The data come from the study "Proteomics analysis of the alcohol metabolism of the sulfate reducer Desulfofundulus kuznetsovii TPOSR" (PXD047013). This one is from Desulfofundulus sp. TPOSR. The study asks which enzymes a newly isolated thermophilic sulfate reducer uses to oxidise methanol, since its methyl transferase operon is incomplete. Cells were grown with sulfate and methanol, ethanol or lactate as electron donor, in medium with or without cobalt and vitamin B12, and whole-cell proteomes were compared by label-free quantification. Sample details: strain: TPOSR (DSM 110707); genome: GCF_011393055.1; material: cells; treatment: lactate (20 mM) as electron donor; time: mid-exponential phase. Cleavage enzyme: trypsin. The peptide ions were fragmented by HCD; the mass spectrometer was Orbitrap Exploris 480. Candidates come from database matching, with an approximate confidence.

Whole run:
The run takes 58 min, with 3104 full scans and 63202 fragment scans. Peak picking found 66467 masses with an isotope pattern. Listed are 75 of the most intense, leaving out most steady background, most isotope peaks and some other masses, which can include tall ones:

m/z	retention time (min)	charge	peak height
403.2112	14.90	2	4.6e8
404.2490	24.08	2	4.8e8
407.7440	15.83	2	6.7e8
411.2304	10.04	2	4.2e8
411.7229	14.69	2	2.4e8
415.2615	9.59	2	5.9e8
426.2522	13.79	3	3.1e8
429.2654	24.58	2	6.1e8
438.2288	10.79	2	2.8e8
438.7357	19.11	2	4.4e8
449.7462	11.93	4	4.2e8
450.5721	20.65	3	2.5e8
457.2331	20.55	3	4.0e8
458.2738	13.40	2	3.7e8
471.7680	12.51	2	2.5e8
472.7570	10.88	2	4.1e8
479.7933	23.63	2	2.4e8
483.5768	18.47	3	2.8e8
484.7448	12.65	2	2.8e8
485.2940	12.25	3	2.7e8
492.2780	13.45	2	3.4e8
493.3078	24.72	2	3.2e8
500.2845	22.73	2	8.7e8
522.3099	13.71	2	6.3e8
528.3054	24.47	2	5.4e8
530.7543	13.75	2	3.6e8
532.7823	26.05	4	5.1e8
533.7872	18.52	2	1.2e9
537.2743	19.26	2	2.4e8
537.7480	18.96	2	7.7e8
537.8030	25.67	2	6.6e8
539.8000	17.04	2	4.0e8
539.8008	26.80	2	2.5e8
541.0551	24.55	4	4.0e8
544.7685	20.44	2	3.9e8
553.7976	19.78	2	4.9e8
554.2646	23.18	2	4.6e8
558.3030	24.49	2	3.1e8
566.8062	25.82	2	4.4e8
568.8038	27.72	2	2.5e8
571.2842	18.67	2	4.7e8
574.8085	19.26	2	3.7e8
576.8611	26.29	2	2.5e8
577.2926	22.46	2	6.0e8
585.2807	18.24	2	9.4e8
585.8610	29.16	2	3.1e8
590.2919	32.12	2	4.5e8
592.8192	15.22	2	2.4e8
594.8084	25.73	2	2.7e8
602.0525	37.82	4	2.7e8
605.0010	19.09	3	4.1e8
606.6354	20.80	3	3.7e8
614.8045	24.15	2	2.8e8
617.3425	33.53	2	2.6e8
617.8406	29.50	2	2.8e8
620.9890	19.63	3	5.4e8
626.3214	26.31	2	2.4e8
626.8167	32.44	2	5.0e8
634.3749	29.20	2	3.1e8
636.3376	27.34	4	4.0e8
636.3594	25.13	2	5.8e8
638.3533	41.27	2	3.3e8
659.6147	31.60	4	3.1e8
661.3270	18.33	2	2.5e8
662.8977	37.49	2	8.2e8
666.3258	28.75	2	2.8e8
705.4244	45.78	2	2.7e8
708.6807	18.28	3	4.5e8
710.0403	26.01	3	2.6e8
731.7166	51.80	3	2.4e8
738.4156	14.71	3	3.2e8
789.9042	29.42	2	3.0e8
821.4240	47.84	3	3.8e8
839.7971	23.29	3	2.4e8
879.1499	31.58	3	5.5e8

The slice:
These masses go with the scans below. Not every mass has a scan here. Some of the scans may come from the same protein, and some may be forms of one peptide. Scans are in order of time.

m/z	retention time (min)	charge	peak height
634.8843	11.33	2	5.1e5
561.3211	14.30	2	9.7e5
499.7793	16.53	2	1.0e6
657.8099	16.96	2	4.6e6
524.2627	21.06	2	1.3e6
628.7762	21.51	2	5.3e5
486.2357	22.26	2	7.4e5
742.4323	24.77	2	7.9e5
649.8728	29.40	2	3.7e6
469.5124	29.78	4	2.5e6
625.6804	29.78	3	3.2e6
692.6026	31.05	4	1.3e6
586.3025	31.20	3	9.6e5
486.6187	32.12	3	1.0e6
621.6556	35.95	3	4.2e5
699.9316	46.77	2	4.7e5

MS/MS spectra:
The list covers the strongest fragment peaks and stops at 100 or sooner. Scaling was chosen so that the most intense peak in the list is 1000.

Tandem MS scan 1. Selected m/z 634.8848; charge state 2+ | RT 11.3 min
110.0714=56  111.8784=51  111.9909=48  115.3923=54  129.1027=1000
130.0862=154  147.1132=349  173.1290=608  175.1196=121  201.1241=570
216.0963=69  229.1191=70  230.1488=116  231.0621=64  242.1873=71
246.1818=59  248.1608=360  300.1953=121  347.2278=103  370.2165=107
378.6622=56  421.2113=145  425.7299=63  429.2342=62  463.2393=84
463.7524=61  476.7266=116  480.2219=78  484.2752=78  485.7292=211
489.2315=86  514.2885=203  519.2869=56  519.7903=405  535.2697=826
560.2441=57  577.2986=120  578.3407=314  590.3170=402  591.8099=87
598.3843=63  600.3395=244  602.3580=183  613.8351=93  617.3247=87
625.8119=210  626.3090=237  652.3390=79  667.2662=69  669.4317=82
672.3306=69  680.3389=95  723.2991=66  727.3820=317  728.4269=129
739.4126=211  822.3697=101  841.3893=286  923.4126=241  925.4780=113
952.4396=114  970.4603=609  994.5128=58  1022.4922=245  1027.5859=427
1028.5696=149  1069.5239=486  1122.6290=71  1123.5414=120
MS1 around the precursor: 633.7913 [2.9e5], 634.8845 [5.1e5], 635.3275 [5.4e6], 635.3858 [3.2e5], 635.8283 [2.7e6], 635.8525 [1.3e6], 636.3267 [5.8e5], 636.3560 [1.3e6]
Hits: {"LKGELKPEQVK": "80%", "none of these": "20%"}
Source protein: Flagellar M-ring protein (SAMN02745219_01587, A0A1M6FXM6, Desulfofundulus thermosubterraneus), if the peptide is right
Fragment annotation:
y_1	147.1132
y_2	246.1818
y_5	600.3395
y_6	728.4269
y_9	1027.5859
y_9++	514.2885
y_10++	578.3407
b_2	242.1873
b_6	669.4317
y_1-H2O	129.1027
y_1-NH3	130.0862

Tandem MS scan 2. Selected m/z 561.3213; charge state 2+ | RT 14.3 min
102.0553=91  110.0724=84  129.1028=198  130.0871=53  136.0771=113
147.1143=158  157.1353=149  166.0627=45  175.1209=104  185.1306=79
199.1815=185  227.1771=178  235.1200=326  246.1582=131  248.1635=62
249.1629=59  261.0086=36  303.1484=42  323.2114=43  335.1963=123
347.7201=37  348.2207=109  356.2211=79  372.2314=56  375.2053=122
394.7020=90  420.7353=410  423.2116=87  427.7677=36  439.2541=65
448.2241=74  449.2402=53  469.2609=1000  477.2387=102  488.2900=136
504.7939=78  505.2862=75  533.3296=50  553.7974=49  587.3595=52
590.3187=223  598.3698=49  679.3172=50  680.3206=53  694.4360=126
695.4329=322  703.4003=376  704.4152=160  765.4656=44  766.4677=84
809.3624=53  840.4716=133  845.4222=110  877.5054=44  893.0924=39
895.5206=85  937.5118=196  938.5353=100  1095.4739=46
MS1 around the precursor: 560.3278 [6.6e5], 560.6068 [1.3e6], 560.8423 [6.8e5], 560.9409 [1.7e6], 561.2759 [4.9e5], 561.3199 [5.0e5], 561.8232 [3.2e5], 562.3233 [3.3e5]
Hits: {"LAPHIINSEK": "99%"}
Source protein: SEC-C motif-containing protein (SAMN02745219_03519, A0A1M6MT38, Desulfofundulus thermosubterraneus)
Fragment annotation:
y_1	147.1143
y_4	477.2387
y_5	590.3187
y_6	703.4003
y_7	840.4716
y_7++	420.7353
y_8	937.5118
y_8++	469.2609
b_2	185.1306
b_6++	323.2114
y_1-H2O	129.1028
y_1-NH3	130.0871
a_2	157.1353
internal II-CO	199.1815
internal II	227.1771
internal PH	235.1200
Imm-E	102.0553
Imm-H	110.0724

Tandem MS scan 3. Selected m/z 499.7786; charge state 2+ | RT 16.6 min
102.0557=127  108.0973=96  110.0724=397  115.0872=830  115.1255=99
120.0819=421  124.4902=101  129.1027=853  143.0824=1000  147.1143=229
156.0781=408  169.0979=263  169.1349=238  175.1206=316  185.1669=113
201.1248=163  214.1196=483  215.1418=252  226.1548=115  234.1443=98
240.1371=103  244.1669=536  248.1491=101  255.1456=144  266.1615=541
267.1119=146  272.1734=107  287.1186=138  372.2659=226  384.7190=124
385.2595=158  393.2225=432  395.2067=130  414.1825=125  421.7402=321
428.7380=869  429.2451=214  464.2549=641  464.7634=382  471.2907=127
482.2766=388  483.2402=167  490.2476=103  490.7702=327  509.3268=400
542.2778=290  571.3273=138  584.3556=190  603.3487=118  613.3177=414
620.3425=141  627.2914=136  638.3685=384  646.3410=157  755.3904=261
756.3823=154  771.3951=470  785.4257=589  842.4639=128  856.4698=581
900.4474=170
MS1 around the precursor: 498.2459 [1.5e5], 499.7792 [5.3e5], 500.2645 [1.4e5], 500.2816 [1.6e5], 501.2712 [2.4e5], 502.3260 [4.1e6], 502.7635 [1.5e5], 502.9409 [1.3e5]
Hits: {"AAAFEHKPK": "99%"}
Source protein: Serine hydroxymethyltransferase (glyA, A0A1M6HMU9, Desulfofundulus thermosubterraneus)
Fragment annotation:
y_1	147.1143
y_2	244.1669
y_3	372.2659
y_4	509.3268
y_5	638.3685
y_6	785.4257
y_6++	393.2225
y_7	856.4698
y_7++	428.7380
y_8++	464.2549
b_2	143.0824
b_3	214.1196
b_6	627.2914
b_7	755.3904
y_1-H2O	129.1027
y_2-H2O	226.1548
y_5-H2O	620.3425
a_2	115.0872
p-H2O++	490.7702
internal HK	266.1615
internal EH	267.1119
internal EHK	395.2067
internal FEH	414.1825
internal FEHK	542.2778
Imm-E	102.0557
Imm-H	110.0724
Imm-F	120.0819

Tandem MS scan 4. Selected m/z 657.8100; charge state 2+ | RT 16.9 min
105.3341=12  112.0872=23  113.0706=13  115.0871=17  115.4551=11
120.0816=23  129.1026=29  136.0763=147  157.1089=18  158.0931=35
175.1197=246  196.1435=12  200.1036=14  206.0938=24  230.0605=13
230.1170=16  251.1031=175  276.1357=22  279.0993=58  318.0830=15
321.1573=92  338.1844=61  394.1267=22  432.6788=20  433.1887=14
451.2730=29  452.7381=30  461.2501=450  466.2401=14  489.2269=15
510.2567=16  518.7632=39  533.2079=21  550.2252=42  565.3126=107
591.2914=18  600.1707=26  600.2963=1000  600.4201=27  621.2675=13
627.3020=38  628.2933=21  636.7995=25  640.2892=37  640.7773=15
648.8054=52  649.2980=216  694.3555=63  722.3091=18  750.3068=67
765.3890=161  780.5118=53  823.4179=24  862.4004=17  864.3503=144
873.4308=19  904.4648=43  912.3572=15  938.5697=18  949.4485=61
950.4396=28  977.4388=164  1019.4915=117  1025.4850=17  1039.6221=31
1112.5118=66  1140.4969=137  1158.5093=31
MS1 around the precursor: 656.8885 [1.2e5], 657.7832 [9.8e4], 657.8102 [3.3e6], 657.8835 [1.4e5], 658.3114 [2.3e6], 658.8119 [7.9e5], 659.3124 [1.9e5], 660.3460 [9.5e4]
Hits: {"DYDRAENIYR": "99%"}
Source protein: SEC-C motif-containing protein (SAMN02745219_03519, A0A1M6MT38, Desulfofundulus thermosubterraneus)
Fragment annotation:
y_1	175.1197
y_2	338.1844
y_3	451.2730
y_4	565.3126
y_5	694.3555
y_6	765.3890
y_7++	461.2501
y_8++	518.7632
y_9++	600.2963
b_2	279.0993
b_3	394.1267
b_4	550.2252
b_5	621.2675
b_6	750.3068
b_7	864.3503
b_7++	432.6788
b_8	977.4388
b_8++	489.2269
b_9	1140.4969
y_1-H2O	157.1089
y_1-NH3	158.0931
y_2-NH3	321.1573
y_7-NH3	904.4648
y_7-NH3++	452.7381
y_8-NH3	1019.4915
y_8-NH3++	510.2567
y_9-H2O++	591.2914
b_4-NH3	533.2079
a_2	251.1031
a_6	722.3091
a_9	1112.5118
p-H2O++	648.8054
p-NH3++	649.2980
Imm-R-NH3	112.0872
Imm-Y	136.0763

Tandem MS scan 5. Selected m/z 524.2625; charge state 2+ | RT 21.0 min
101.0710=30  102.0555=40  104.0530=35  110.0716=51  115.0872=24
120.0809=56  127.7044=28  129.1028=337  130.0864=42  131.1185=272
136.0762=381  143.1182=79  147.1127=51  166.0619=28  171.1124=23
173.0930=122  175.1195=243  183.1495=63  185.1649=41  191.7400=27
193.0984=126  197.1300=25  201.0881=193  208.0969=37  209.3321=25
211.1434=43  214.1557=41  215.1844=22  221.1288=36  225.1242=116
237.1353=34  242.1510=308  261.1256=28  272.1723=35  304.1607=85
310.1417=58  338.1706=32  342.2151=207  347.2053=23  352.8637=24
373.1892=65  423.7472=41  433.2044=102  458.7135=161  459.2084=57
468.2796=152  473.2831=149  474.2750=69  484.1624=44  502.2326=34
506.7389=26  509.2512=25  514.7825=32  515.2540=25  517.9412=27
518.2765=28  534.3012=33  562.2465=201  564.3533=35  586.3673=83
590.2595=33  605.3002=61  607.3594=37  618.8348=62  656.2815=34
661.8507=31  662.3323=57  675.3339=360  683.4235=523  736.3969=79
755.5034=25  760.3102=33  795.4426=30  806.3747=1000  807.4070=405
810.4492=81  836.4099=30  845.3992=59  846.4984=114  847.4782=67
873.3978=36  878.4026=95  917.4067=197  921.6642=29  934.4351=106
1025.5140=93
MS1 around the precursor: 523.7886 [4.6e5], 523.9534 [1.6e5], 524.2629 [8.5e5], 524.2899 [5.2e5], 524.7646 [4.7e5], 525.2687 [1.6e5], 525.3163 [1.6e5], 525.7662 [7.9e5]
Hits: {"LQMLEEER": "99%"}
Source protein: SEC-C motif-containing protein (SAMN02745219_03519, A0A1M6MT38, Desulfofundulus thermosubterraneus)
Fragment annotation:
y_1	175.1195
y_2	304.1607
y_3	433.2044
y_4	562.2465
y_5	675.3339
y_5++	338.1706
y_6	806.3747
y_7	934.4351
b_2	242.1510
b_3	373.1892
b_7	873.3978
y_7-NH3	917.4067
y_7-H2O++	458.7135
y_7-NH3++	459.2084
b_2-NH3	225.1242
a_2	214.1557
p-H2O++	515.2540
internal QMLE	502.2326
Imm-Q	101.0710
Imm-E	102.0555
Imm-M	104.0530

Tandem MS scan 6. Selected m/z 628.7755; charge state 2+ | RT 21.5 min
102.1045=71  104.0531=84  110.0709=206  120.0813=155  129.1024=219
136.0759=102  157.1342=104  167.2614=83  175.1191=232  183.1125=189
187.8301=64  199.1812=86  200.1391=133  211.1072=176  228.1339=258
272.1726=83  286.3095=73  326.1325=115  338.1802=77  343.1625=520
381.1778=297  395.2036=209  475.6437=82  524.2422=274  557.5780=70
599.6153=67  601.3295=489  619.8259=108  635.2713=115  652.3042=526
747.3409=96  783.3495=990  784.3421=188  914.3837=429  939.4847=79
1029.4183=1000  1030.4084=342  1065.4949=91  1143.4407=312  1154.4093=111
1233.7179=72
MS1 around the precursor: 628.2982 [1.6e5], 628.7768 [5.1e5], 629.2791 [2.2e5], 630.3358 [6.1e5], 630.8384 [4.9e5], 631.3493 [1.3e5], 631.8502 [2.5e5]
Hits: {"LNDMMQEGYR": "99%"}
Source protein: SEC-C motif-containing protein (SAMN02745219_03519, A0A1M6MT38, Desulfofundulus thermosubterraneus)
Fragment annotation:
y_1	175.1191
y_2	338.1802
y_3	395.2036
y_4	524.2422
y_5	652.3042
y_6	783.3495
y_7	914.3837
y_8	1029.4183
y_9	1143.4407
b_2	228.1339
b_3	343.1625
y_5-NH3	635.2713
b_2-NH3	211.1072
b_3-NH3	326.1325
a_2	200.1391
Imm-M	104.0531
Imm-Y	136.0759

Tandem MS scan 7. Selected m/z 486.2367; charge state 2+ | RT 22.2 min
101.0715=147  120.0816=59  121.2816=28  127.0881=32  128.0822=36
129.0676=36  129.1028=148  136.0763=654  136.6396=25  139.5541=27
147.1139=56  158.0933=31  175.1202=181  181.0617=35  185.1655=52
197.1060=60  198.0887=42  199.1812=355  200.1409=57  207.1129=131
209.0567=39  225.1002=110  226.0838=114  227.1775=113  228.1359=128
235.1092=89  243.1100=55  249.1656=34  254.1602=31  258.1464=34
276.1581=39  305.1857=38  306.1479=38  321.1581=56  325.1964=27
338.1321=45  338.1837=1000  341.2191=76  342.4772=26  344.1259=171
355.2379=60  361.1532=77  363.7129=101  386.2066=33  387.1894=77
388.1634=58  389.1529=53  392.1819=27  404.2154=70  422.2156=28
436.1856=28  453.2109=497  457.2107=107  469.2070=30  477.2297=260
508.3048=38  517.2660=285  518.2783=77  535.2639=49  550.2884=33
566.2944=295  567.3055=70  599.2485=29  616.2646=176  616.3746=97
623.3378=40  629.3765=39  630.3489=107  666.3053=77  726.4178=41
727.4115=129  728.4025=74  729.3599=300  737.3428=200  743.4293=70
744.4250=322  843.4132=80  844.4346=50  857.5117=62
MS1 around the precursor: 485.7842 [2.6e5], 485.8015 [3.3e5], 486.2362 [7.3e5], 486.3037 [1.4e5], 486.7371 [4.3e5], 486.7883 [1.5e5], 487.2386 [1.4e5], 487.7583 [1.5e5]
Hits: {"QNYLDYR": "99%"}
Source protein: Transposase (putative) YhgA-like domain-containing protein (GFC01_17660, A0A6N7IVA3, Desulfofundulus thermobenzoicus)
Fragment annotation:
y_1	175.1202
y_2	338.1837
y_3	453.2109
y_4	566.2944
y_5	729.3599
b_2	243.1100
y_1-NH3	158.0933
y_2-NH3	321.1581
y_3-NH3	436.1856
b_2-H2O	225.1002
b_2-NH3	226.0838
b_3-H2O	388.1634
a_1	101.0715
p-H2O++	477.2297
internal YLD	392.1819
Imm-Y	136.0763

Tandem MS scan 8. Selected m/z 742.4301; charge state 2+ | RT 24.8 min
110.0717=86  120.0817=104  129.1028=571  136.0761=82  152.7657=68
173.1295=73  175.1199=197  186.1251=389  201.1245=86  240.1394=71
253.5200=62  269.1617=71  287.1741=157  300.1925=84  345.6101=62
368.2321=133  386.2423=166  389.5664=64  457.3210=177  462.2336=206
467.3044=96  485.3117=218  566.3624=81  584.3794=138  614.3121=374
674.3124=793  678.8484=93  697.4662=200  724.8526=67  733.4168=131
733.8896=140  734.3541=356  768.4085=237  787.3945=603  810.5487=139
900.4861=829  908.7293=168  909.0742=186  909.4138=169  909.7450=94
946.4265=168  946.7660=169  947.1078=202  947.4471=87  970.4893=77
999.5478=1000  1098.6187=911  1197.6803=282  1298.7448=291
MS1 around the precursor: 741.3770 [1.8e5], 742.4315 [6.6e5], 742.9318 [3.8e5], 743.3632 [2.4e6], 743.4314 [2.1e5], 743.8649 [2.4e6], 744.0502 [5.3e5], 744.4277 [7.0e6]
Hits: {"GKTVVVLLPDTGER": "99%"}
Source protein: Cysteine synthase (cysK, A0A6N7IML4, Desulfofundulus thermobenzoicus)
Fragment annotation:
y_1	175.1199
y_4	462.2336
y_6	674.3124
y_7	787.3945
y_8	900.4861
y_9	999.5478
y_10	1098.6187
y_11	1197.6803
y_12	1298.7448
b_2	186.1251
b_3	287.1741
b_4	386.2423
b_5	485.3117
b_6	584.3794
b_7	697.4662
b_8	810.5487
b_3-H2O	269.1617
b_4-H2O	368.2321
b_5-H2O	467.3044
b_6-H2O	566.3624
p-H2O++	733.4168
internal TV-CO	173.1295
internal TV	201.1245
internal TVV	300.1925

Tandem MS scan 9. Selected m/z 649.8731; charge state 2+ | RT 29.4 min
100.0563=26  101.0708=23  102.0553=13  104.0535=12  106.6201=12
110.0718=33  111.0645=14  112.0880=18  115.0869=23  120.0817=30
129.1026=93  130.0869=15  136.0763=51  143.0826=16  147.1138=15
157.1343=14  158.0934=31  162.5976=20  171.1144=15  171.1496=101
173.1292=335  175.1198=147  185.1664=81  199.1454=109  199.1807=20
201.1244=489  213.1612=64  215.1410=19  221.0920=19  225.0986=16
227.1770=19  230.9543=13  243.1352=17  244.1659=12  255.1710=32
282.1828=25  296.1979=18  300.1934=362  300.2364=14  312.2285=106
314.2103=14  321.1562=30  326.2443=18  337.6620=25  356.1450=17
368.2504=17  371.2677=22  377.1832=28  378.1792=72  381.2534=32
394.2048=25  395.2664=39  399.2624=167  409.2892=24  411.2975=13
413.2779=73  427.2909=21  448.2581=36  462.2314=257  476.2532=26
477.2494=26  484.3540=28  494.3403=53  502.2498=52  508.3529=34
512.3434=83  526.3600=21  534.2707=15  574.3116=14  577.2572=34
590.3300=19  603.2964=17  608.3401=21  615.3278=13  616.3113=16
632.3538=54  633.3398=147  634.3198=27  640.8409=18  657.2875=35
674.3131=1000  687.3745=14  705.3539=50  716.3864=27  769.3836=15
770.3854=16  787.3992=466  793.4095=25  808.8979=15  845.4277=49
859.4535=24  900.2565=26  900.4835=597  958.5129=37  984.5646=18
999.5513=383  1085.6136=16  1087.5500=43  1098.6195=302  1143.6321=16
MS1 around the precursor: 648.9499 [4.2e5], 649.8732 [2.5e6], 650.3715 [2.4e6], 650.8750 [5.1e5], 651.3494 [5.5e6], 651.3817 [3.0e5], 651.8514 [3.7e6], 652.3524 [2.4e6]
Relative to scan 8, this peptide measures about 185.11 Da lighter. The peaks in common include scan 8's y_1, y_4, y_6, y_7, y_8, y_9 and y_10. Moved by the same mass: that scan's b_4 to 201.1244 (b_2 here), b_5 to 300.1934 (b_3 here), b_6 to 399.2624 (b_4 here), b_7 to 512.3434 (b_5 here).
Hits: {"TVVVLLPDTGER": "99%"}
Source protein: Cysteine synthase (cysK, A0A6N7IML4, Desulfofundulus thermobenzoicus)
Fragment annotation:
y_1	175.1198
y_4	462.2314
y_5	577.2572
y_6	674.3131
y_6++	337.6620
y_7	787.3992
y_7++	394.2048
y_8	900.4835
y_9	999.5513
y_10	1098.6195
b_2	201.1244
b_3	300.1934
b_4	399.2624
b_5	512.3434
y_1-NH3	158.0934
y_6-NH3	657.2875
y_7-H2O	769.3836
b_3-H2O	282.1828
b_4-H2O	381.2534
b_5-H2O	494.3403
a_2	173.1292
a_4	371.2677
a_5	484.3540
internal VV-CO	171.1496
internal VV	199.1454
internal LL-CO	199.1807
internal LL	227.1770
internal VVL	312.2285
internal VLL	326.2443
internal VVVL	411.2975
Imm-E	102.0553
Imm-R-NH3	112.0880
Another precursor seems to contribute: VLEIELTPEEK (2+, m/z 650.36): y_1 147.1138, b_2 213.1612, y_4 502.2498, y_6 716.3864, y_7 845.4277, y_8 958.5129, y_9 1087.5500

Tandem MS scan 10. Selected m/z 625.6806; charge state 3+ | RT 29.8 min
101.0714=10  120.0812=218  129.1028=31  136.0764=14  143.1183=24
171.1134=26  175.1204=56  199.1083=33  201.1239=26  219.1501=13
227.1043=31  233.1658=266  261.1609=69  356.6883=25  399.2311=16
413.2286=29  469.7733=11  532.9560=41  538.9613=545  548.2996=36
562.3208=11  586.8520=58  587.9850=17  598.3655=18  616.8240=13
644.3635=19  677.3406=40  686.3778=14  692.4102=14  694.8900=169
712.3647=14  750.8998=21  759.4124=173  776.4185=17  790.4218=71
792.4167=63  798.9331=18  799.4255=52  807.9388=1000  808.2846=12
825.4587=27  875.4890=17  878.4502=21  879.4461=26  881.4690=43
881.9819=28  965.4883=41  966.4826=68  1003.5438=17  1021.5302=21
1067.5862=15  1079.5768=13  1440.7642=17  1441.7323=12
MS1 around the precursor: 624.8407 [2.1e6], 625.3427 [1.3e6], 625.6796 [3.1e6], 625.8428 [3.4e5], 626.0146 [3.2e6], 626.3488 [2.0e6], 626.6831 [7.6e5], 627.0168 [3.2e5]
Hits: {"LFPETDRLIIENMKR": "99%"}
Source protein: SEC-C motif-containing protein (SAMN02745219_03519, A0A1M6MT38, Desulfofundulus thermosubterraneus)
Fragment annotation:
y_1	175.1204
y_4	548.2996
y_5	677.3406
y_6	790.4218
y_9++	586.8520
y_10++	644.3635
y_11++	694.8900
y_12++	759.4124
y_13++	807.9388
y_13+++	538.9613
y_14++	881.4690
y_14+++	587.9850
b_2	261.1609
y_11-NH3++	686.3778
y_12-NH3++	750.8998
y_13-H2O++	798.9331
y_13-NH3++	799.4255
b_9-H2O	1067.5862
a_2	233.1658
internal PE-CO	199.1083
internal PE	227.1043
internal PETDRL	712.3647
Imm-F	120.0812

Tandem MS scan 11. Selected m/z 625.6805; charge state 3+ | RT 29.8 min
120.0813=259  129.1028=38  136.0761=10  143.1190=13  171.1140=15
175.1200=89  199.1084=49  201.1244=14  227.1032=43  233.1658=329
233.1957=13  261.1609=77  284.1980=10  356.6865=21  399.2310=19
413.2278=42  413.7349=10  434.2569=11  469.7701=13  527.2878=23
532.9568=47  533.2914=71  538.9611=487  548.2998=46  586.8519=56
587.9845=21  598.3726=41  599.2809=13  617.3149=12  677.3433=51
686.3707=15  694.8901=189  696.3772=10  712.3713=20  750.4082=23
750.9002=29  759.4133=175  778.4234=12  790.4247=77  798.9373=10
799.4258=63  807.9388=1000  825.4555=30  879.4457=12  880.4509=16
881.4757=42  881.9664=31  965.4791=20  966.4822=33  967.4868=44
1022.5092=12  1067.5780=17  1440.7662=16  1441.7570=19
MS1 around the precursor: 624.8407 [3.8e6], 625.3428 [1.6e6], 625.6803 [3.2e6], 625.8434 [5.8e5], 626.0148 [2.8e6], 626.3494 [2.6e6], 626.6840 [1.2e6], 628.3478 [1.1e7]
The same precursor as scan 10 and at about the same time. Shared peaks include scan 10's y_6, y_9++, y_11++, y_12++, y_13++, y_13+++, y_14++ and y_14+++.
Hits: {"LFPETDRLIIENMKR": "99%"}
Source protein: SEC-C motif-containing protein (SAMN02745219_03519, A0A1M6MT38, Desulfofundulus thermosubterraneus)
Fragment annotation:
y_1	175.1200
y_3	434.2569
y_4	548.2998
y_5	677.3433
y_6	790.4247
y_9++	586.8519
y_11++	694.8901
y_12++	759.4133
y_13++	807.9388
y_13+++	538.9611
y_14++	881.4757
y_14+++	587.9845
b_2	261.1609
y_11-NH3++	686.3707
y_12-H2O++	750.4082
y_12-NH3++	750.9002
y_13-H2O++	798.9373
y_13-NH3++	799.4258
a_2	233.1658
internal PE-CO	199.1084
internal PE	227.1032
internal PETDR	599.2809
Imm-F	120.0813

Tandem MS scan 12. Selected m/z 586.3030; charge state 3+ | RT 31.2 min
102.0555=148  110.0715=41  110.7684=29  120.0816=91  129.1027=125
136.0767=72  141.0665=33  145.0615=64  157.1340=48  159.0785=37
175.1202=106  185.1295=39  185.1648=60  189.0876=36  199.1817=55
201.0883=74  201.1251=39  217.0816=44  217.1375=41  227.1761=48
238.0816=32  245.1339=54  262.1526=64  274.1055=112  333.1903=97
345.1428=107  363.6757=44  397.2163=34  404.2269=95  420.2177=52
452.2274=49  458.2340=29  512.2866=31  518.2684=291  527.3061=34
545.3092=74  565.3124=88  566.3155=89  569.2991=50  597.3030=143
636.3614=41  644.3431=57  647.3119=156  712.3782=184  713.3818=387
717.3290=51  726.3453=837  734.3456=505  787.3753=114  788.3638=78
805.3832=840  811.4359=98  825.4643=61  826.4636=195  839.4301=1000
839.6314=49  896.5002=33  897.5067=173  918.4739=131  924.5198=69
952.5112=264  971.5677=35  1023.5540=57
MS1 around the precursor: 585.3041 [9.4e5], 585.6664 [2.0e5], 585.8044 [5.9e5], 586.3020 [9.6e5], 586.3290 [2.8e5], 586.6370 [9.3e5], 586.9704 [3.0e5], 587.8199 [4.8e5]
Hits: {"[Gln->pyro-Glu]-QRDTLELIASENAASR": "99%"}
Source protein: Serine hydroxymethyltransferase (glyA, A0A1M6HMU9, Desulfofundulus thermosubterraneus)
Fragment annotation:
y_1	175.1202
y_2	262.1526
y_3	333.1903
y_4	404.2269
y_5	518.2684
y_6	647.3119
y_7	734.3456
y_8	805.3832
y_9	918.4739
b_5	597.3030
b_6	726.3453
b_6++	363.6757
b_7	839.4301
b_7++	420.2177
b_8	952.5112
b_9	1023.5540
y_8-H2O	787.3753
y_8-NH3	788.3638
a_7	811.4359
a_8	924.5198
internal AS-H2O	141.0665
internal IA-CO	157.1340
internal AS	159.0785
internal IA	185.1295
internal DT-CO	189.0876
internal LI-CO	199.1817
internal DT	217.0816
internal LI	227.1761
Imm-E	102.0555

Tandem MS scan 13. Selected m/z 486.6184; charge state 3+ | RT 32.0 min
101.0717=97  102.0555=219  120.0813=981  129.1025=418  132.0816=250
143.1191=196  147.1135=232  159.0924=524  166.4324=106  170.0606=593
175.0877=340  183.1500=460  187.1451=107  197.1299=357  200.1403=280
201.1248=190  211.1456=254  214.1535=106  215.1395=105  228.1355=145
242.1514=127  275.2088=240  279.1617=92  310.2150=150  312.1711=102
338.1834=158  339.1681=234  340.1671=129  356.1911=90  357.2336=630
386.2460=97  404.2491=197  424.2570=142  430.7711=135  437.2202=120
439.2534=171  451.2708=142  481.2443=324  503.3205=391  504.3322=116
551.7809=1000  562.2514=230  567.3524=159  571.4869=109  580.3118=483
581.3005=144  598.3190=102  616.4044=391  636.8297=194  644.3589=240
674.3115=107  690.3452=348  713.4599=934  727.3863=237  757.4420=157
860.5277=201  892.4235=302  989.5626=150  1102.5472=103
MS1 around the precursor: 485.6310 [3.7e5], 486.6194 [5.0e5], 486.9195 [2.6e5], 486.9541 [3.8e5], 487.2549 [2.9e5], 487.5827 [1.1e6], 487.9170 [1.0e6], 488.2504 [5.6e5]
Hits: {"QLNIEFPLVEKK": "99%"}
Source protein: Transposase (putative) YhgA-like domain-containing protein (GFC01_17660, A0A6N7IVA3, Desulfofundulus thermobenzoicus)
Fragment annotation:
y_1	147.1135
y_2	275.2088
y_3	404.2491
y_4	503.3205
y_5	616.4044
y_6	713.4599
y_6++	357.2336
y_7	860.5277
y_7++	430.7711
y_8	989.5626
b_2	242.1514
b_3	356.1911
b_5	598.3190
y_1-H2O	129.1025
y_3-H2O	386.2460
b_3-H2O	338.1834
b_3-NH3	339.1681
b_4-H2O	451.2708
b_5-H2O	580.3118
b_5-NH3	581.3005
b_6-H2O	727.3863
a_1	101.0717
a_2	214.1535
internal PL-CO	183.1500
internal LN-CO	200.1403
internal PL	211.1456
internal LN	228.1355
internal PLV	310.2150
internal PLVE	439.2534
internal PLVEK	567.3524
Imm-E	102.0555
Imm-F	120.0813

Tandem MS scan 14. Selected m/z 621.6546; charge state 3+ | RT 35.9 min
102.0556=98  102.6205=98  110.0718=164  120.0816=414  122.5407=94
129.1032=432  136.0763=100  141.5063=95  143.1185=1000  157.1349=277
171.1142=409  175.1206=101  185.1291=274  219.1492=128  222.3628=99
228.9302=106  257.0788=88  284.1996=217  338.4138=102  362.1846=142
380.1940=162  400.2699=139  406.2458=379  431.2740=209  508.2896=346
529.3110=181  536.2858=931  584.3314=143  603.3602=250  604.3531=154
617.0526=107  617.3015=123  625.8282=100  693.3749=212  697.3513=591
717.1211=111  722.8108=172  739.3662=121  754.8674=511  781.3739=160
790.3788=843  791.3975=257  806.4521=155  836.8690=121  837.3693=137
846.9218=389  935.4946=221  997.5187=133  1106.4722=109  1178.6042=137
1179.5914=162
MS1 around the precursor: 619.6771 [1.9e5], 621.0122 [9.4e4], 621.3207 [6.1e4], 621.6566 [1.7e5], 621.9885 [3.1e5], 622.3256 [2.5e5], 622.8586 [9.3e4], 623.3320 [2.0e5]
Hits: {"GILADSGAGWELFDRQK": "99%"}
Source protein: Flagellar M-ring protein (SAMN02745219_01587, A0A1M6FXM6, Desulfofundulus thermosubterraneus)
Fragment annotation:
y_3	431.2740
y_5	693.3749
y_6	806.4521
y_7	935.4946
y_9	1178.6042
y_12++	697.3513
y_13++	754.8674
y_14++	790.3788
y_15++	846.9218
b_2	171.1142
b_3	284.1996
y_1-H2O	129.1032
y_14-H2O++	781.3739
a_2	143.1185
internal LA-CO	157.1349
internal LA	185.1291
Imm-E	102.0556
Imm-F	120.0816

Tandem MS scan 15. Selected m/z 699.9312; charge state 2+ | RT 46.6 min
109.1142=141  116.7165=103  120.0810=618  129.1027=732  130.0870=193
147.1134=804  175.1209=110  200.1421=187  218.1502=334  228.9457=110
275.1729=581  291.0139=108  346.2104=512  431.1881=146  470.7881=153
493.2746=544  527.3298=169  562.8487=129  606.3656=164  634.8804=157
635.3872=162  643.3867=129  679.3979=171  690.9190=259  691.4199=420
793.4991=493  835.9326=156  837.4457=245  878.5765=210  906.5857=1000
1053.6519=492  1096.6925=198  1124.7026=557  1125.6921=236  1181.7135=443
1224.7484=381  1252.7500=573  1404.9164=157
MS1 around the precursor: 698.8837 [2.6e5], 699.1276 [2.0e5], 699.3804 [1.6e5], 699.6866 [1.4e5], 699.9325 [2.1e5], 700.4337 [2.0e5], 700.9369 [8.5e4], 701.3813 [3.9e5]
Hits: unassigned

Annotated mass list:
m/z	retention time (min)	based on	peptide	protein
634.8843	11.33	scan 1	LKGELKPEQVK (uncertain)	Flagellar M-ring protein (A0A1M6FXM6), if the peptide is right
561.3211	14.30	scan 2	LAPHIINSEK	SEC-C motif-containing protein (A0A1M6MT38)
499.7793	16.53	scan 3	AAAFEHKPK	glyA
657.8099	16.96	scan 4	DYDRAENIYR	SEC-C motif-containing protein (A0A1M6MT38)
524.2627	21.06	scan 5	LQMLEEER	SEC-C motif-containing protein (A0A1M6MT38)
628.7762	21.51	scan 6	LNDMMQEGYR	SEC-C motif-containing protein (A0A1M6MT38)
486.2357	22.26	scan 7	QNYLDYR	Transposase (putative) YhgA-like domain-containing protein (A0A6N7IVA3)
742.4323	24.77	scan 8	GKTVVVLLPDTGER	cysK
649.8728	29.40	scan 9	TVVVLLPDTGER	cysK
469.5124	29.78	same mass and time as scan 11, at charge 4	LFPETDRLIIENMKR	SEC-C motif-containing protein (A0A1M6MT38)
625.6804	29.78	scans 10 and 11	LFPETDRLIIENMKR	SEC-C motif-containing protein (A0A1M6MT38)
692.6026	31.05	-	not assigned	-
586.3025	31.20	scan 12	[Gln->pyro-Glu]-QRDTLELIASENAASR	glyA
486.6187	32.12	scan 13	QLNIEFPLVEKK	Transposase (putative) YhgA-like domain-containing protein (A0A6N7IVA3)
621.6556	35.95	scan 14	GILADSGAGWELFDRQK	Flagellar M-ring protein (A0A1M6FXM6)
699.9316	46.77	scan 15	not assigned	-

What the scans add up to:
- Scans 2, 4, 5, 6, 10 and 11: 5 peptides of SEC-C motif-containing protein (SAMN02745219_03519, A0A1M6MT38, Desulfofundulus thermosubterraneus). These scans cover residues 104-123, 203-217, 268-277 and 294-301 of its 307 residues.
- Scans 3 and 12: 2 peptides of Serine hydroxymethyltransferase (glyA, A0A1M6HMU9, Desulfofundulus thermosubterraneus). These scans cover residues 25-40 and 160-168 of its 413 residues.
- Scans 7 and 13: 2 peptides of Transposase (putative) YhgA-like domain-containing protein (GFC01_17660, A0A6N7IVA3, Desulfofundulus thermobenzoicus). These scans cover residues 24-35 and 108-114 of its 213 residues.
- Scans 8 and 9: 2 peptides of Cysteine synthase (cysK, A0A6N7IML4, Desulfofundulus thermobenzoicus). These scans cover residues 288-301 of its 308 residues.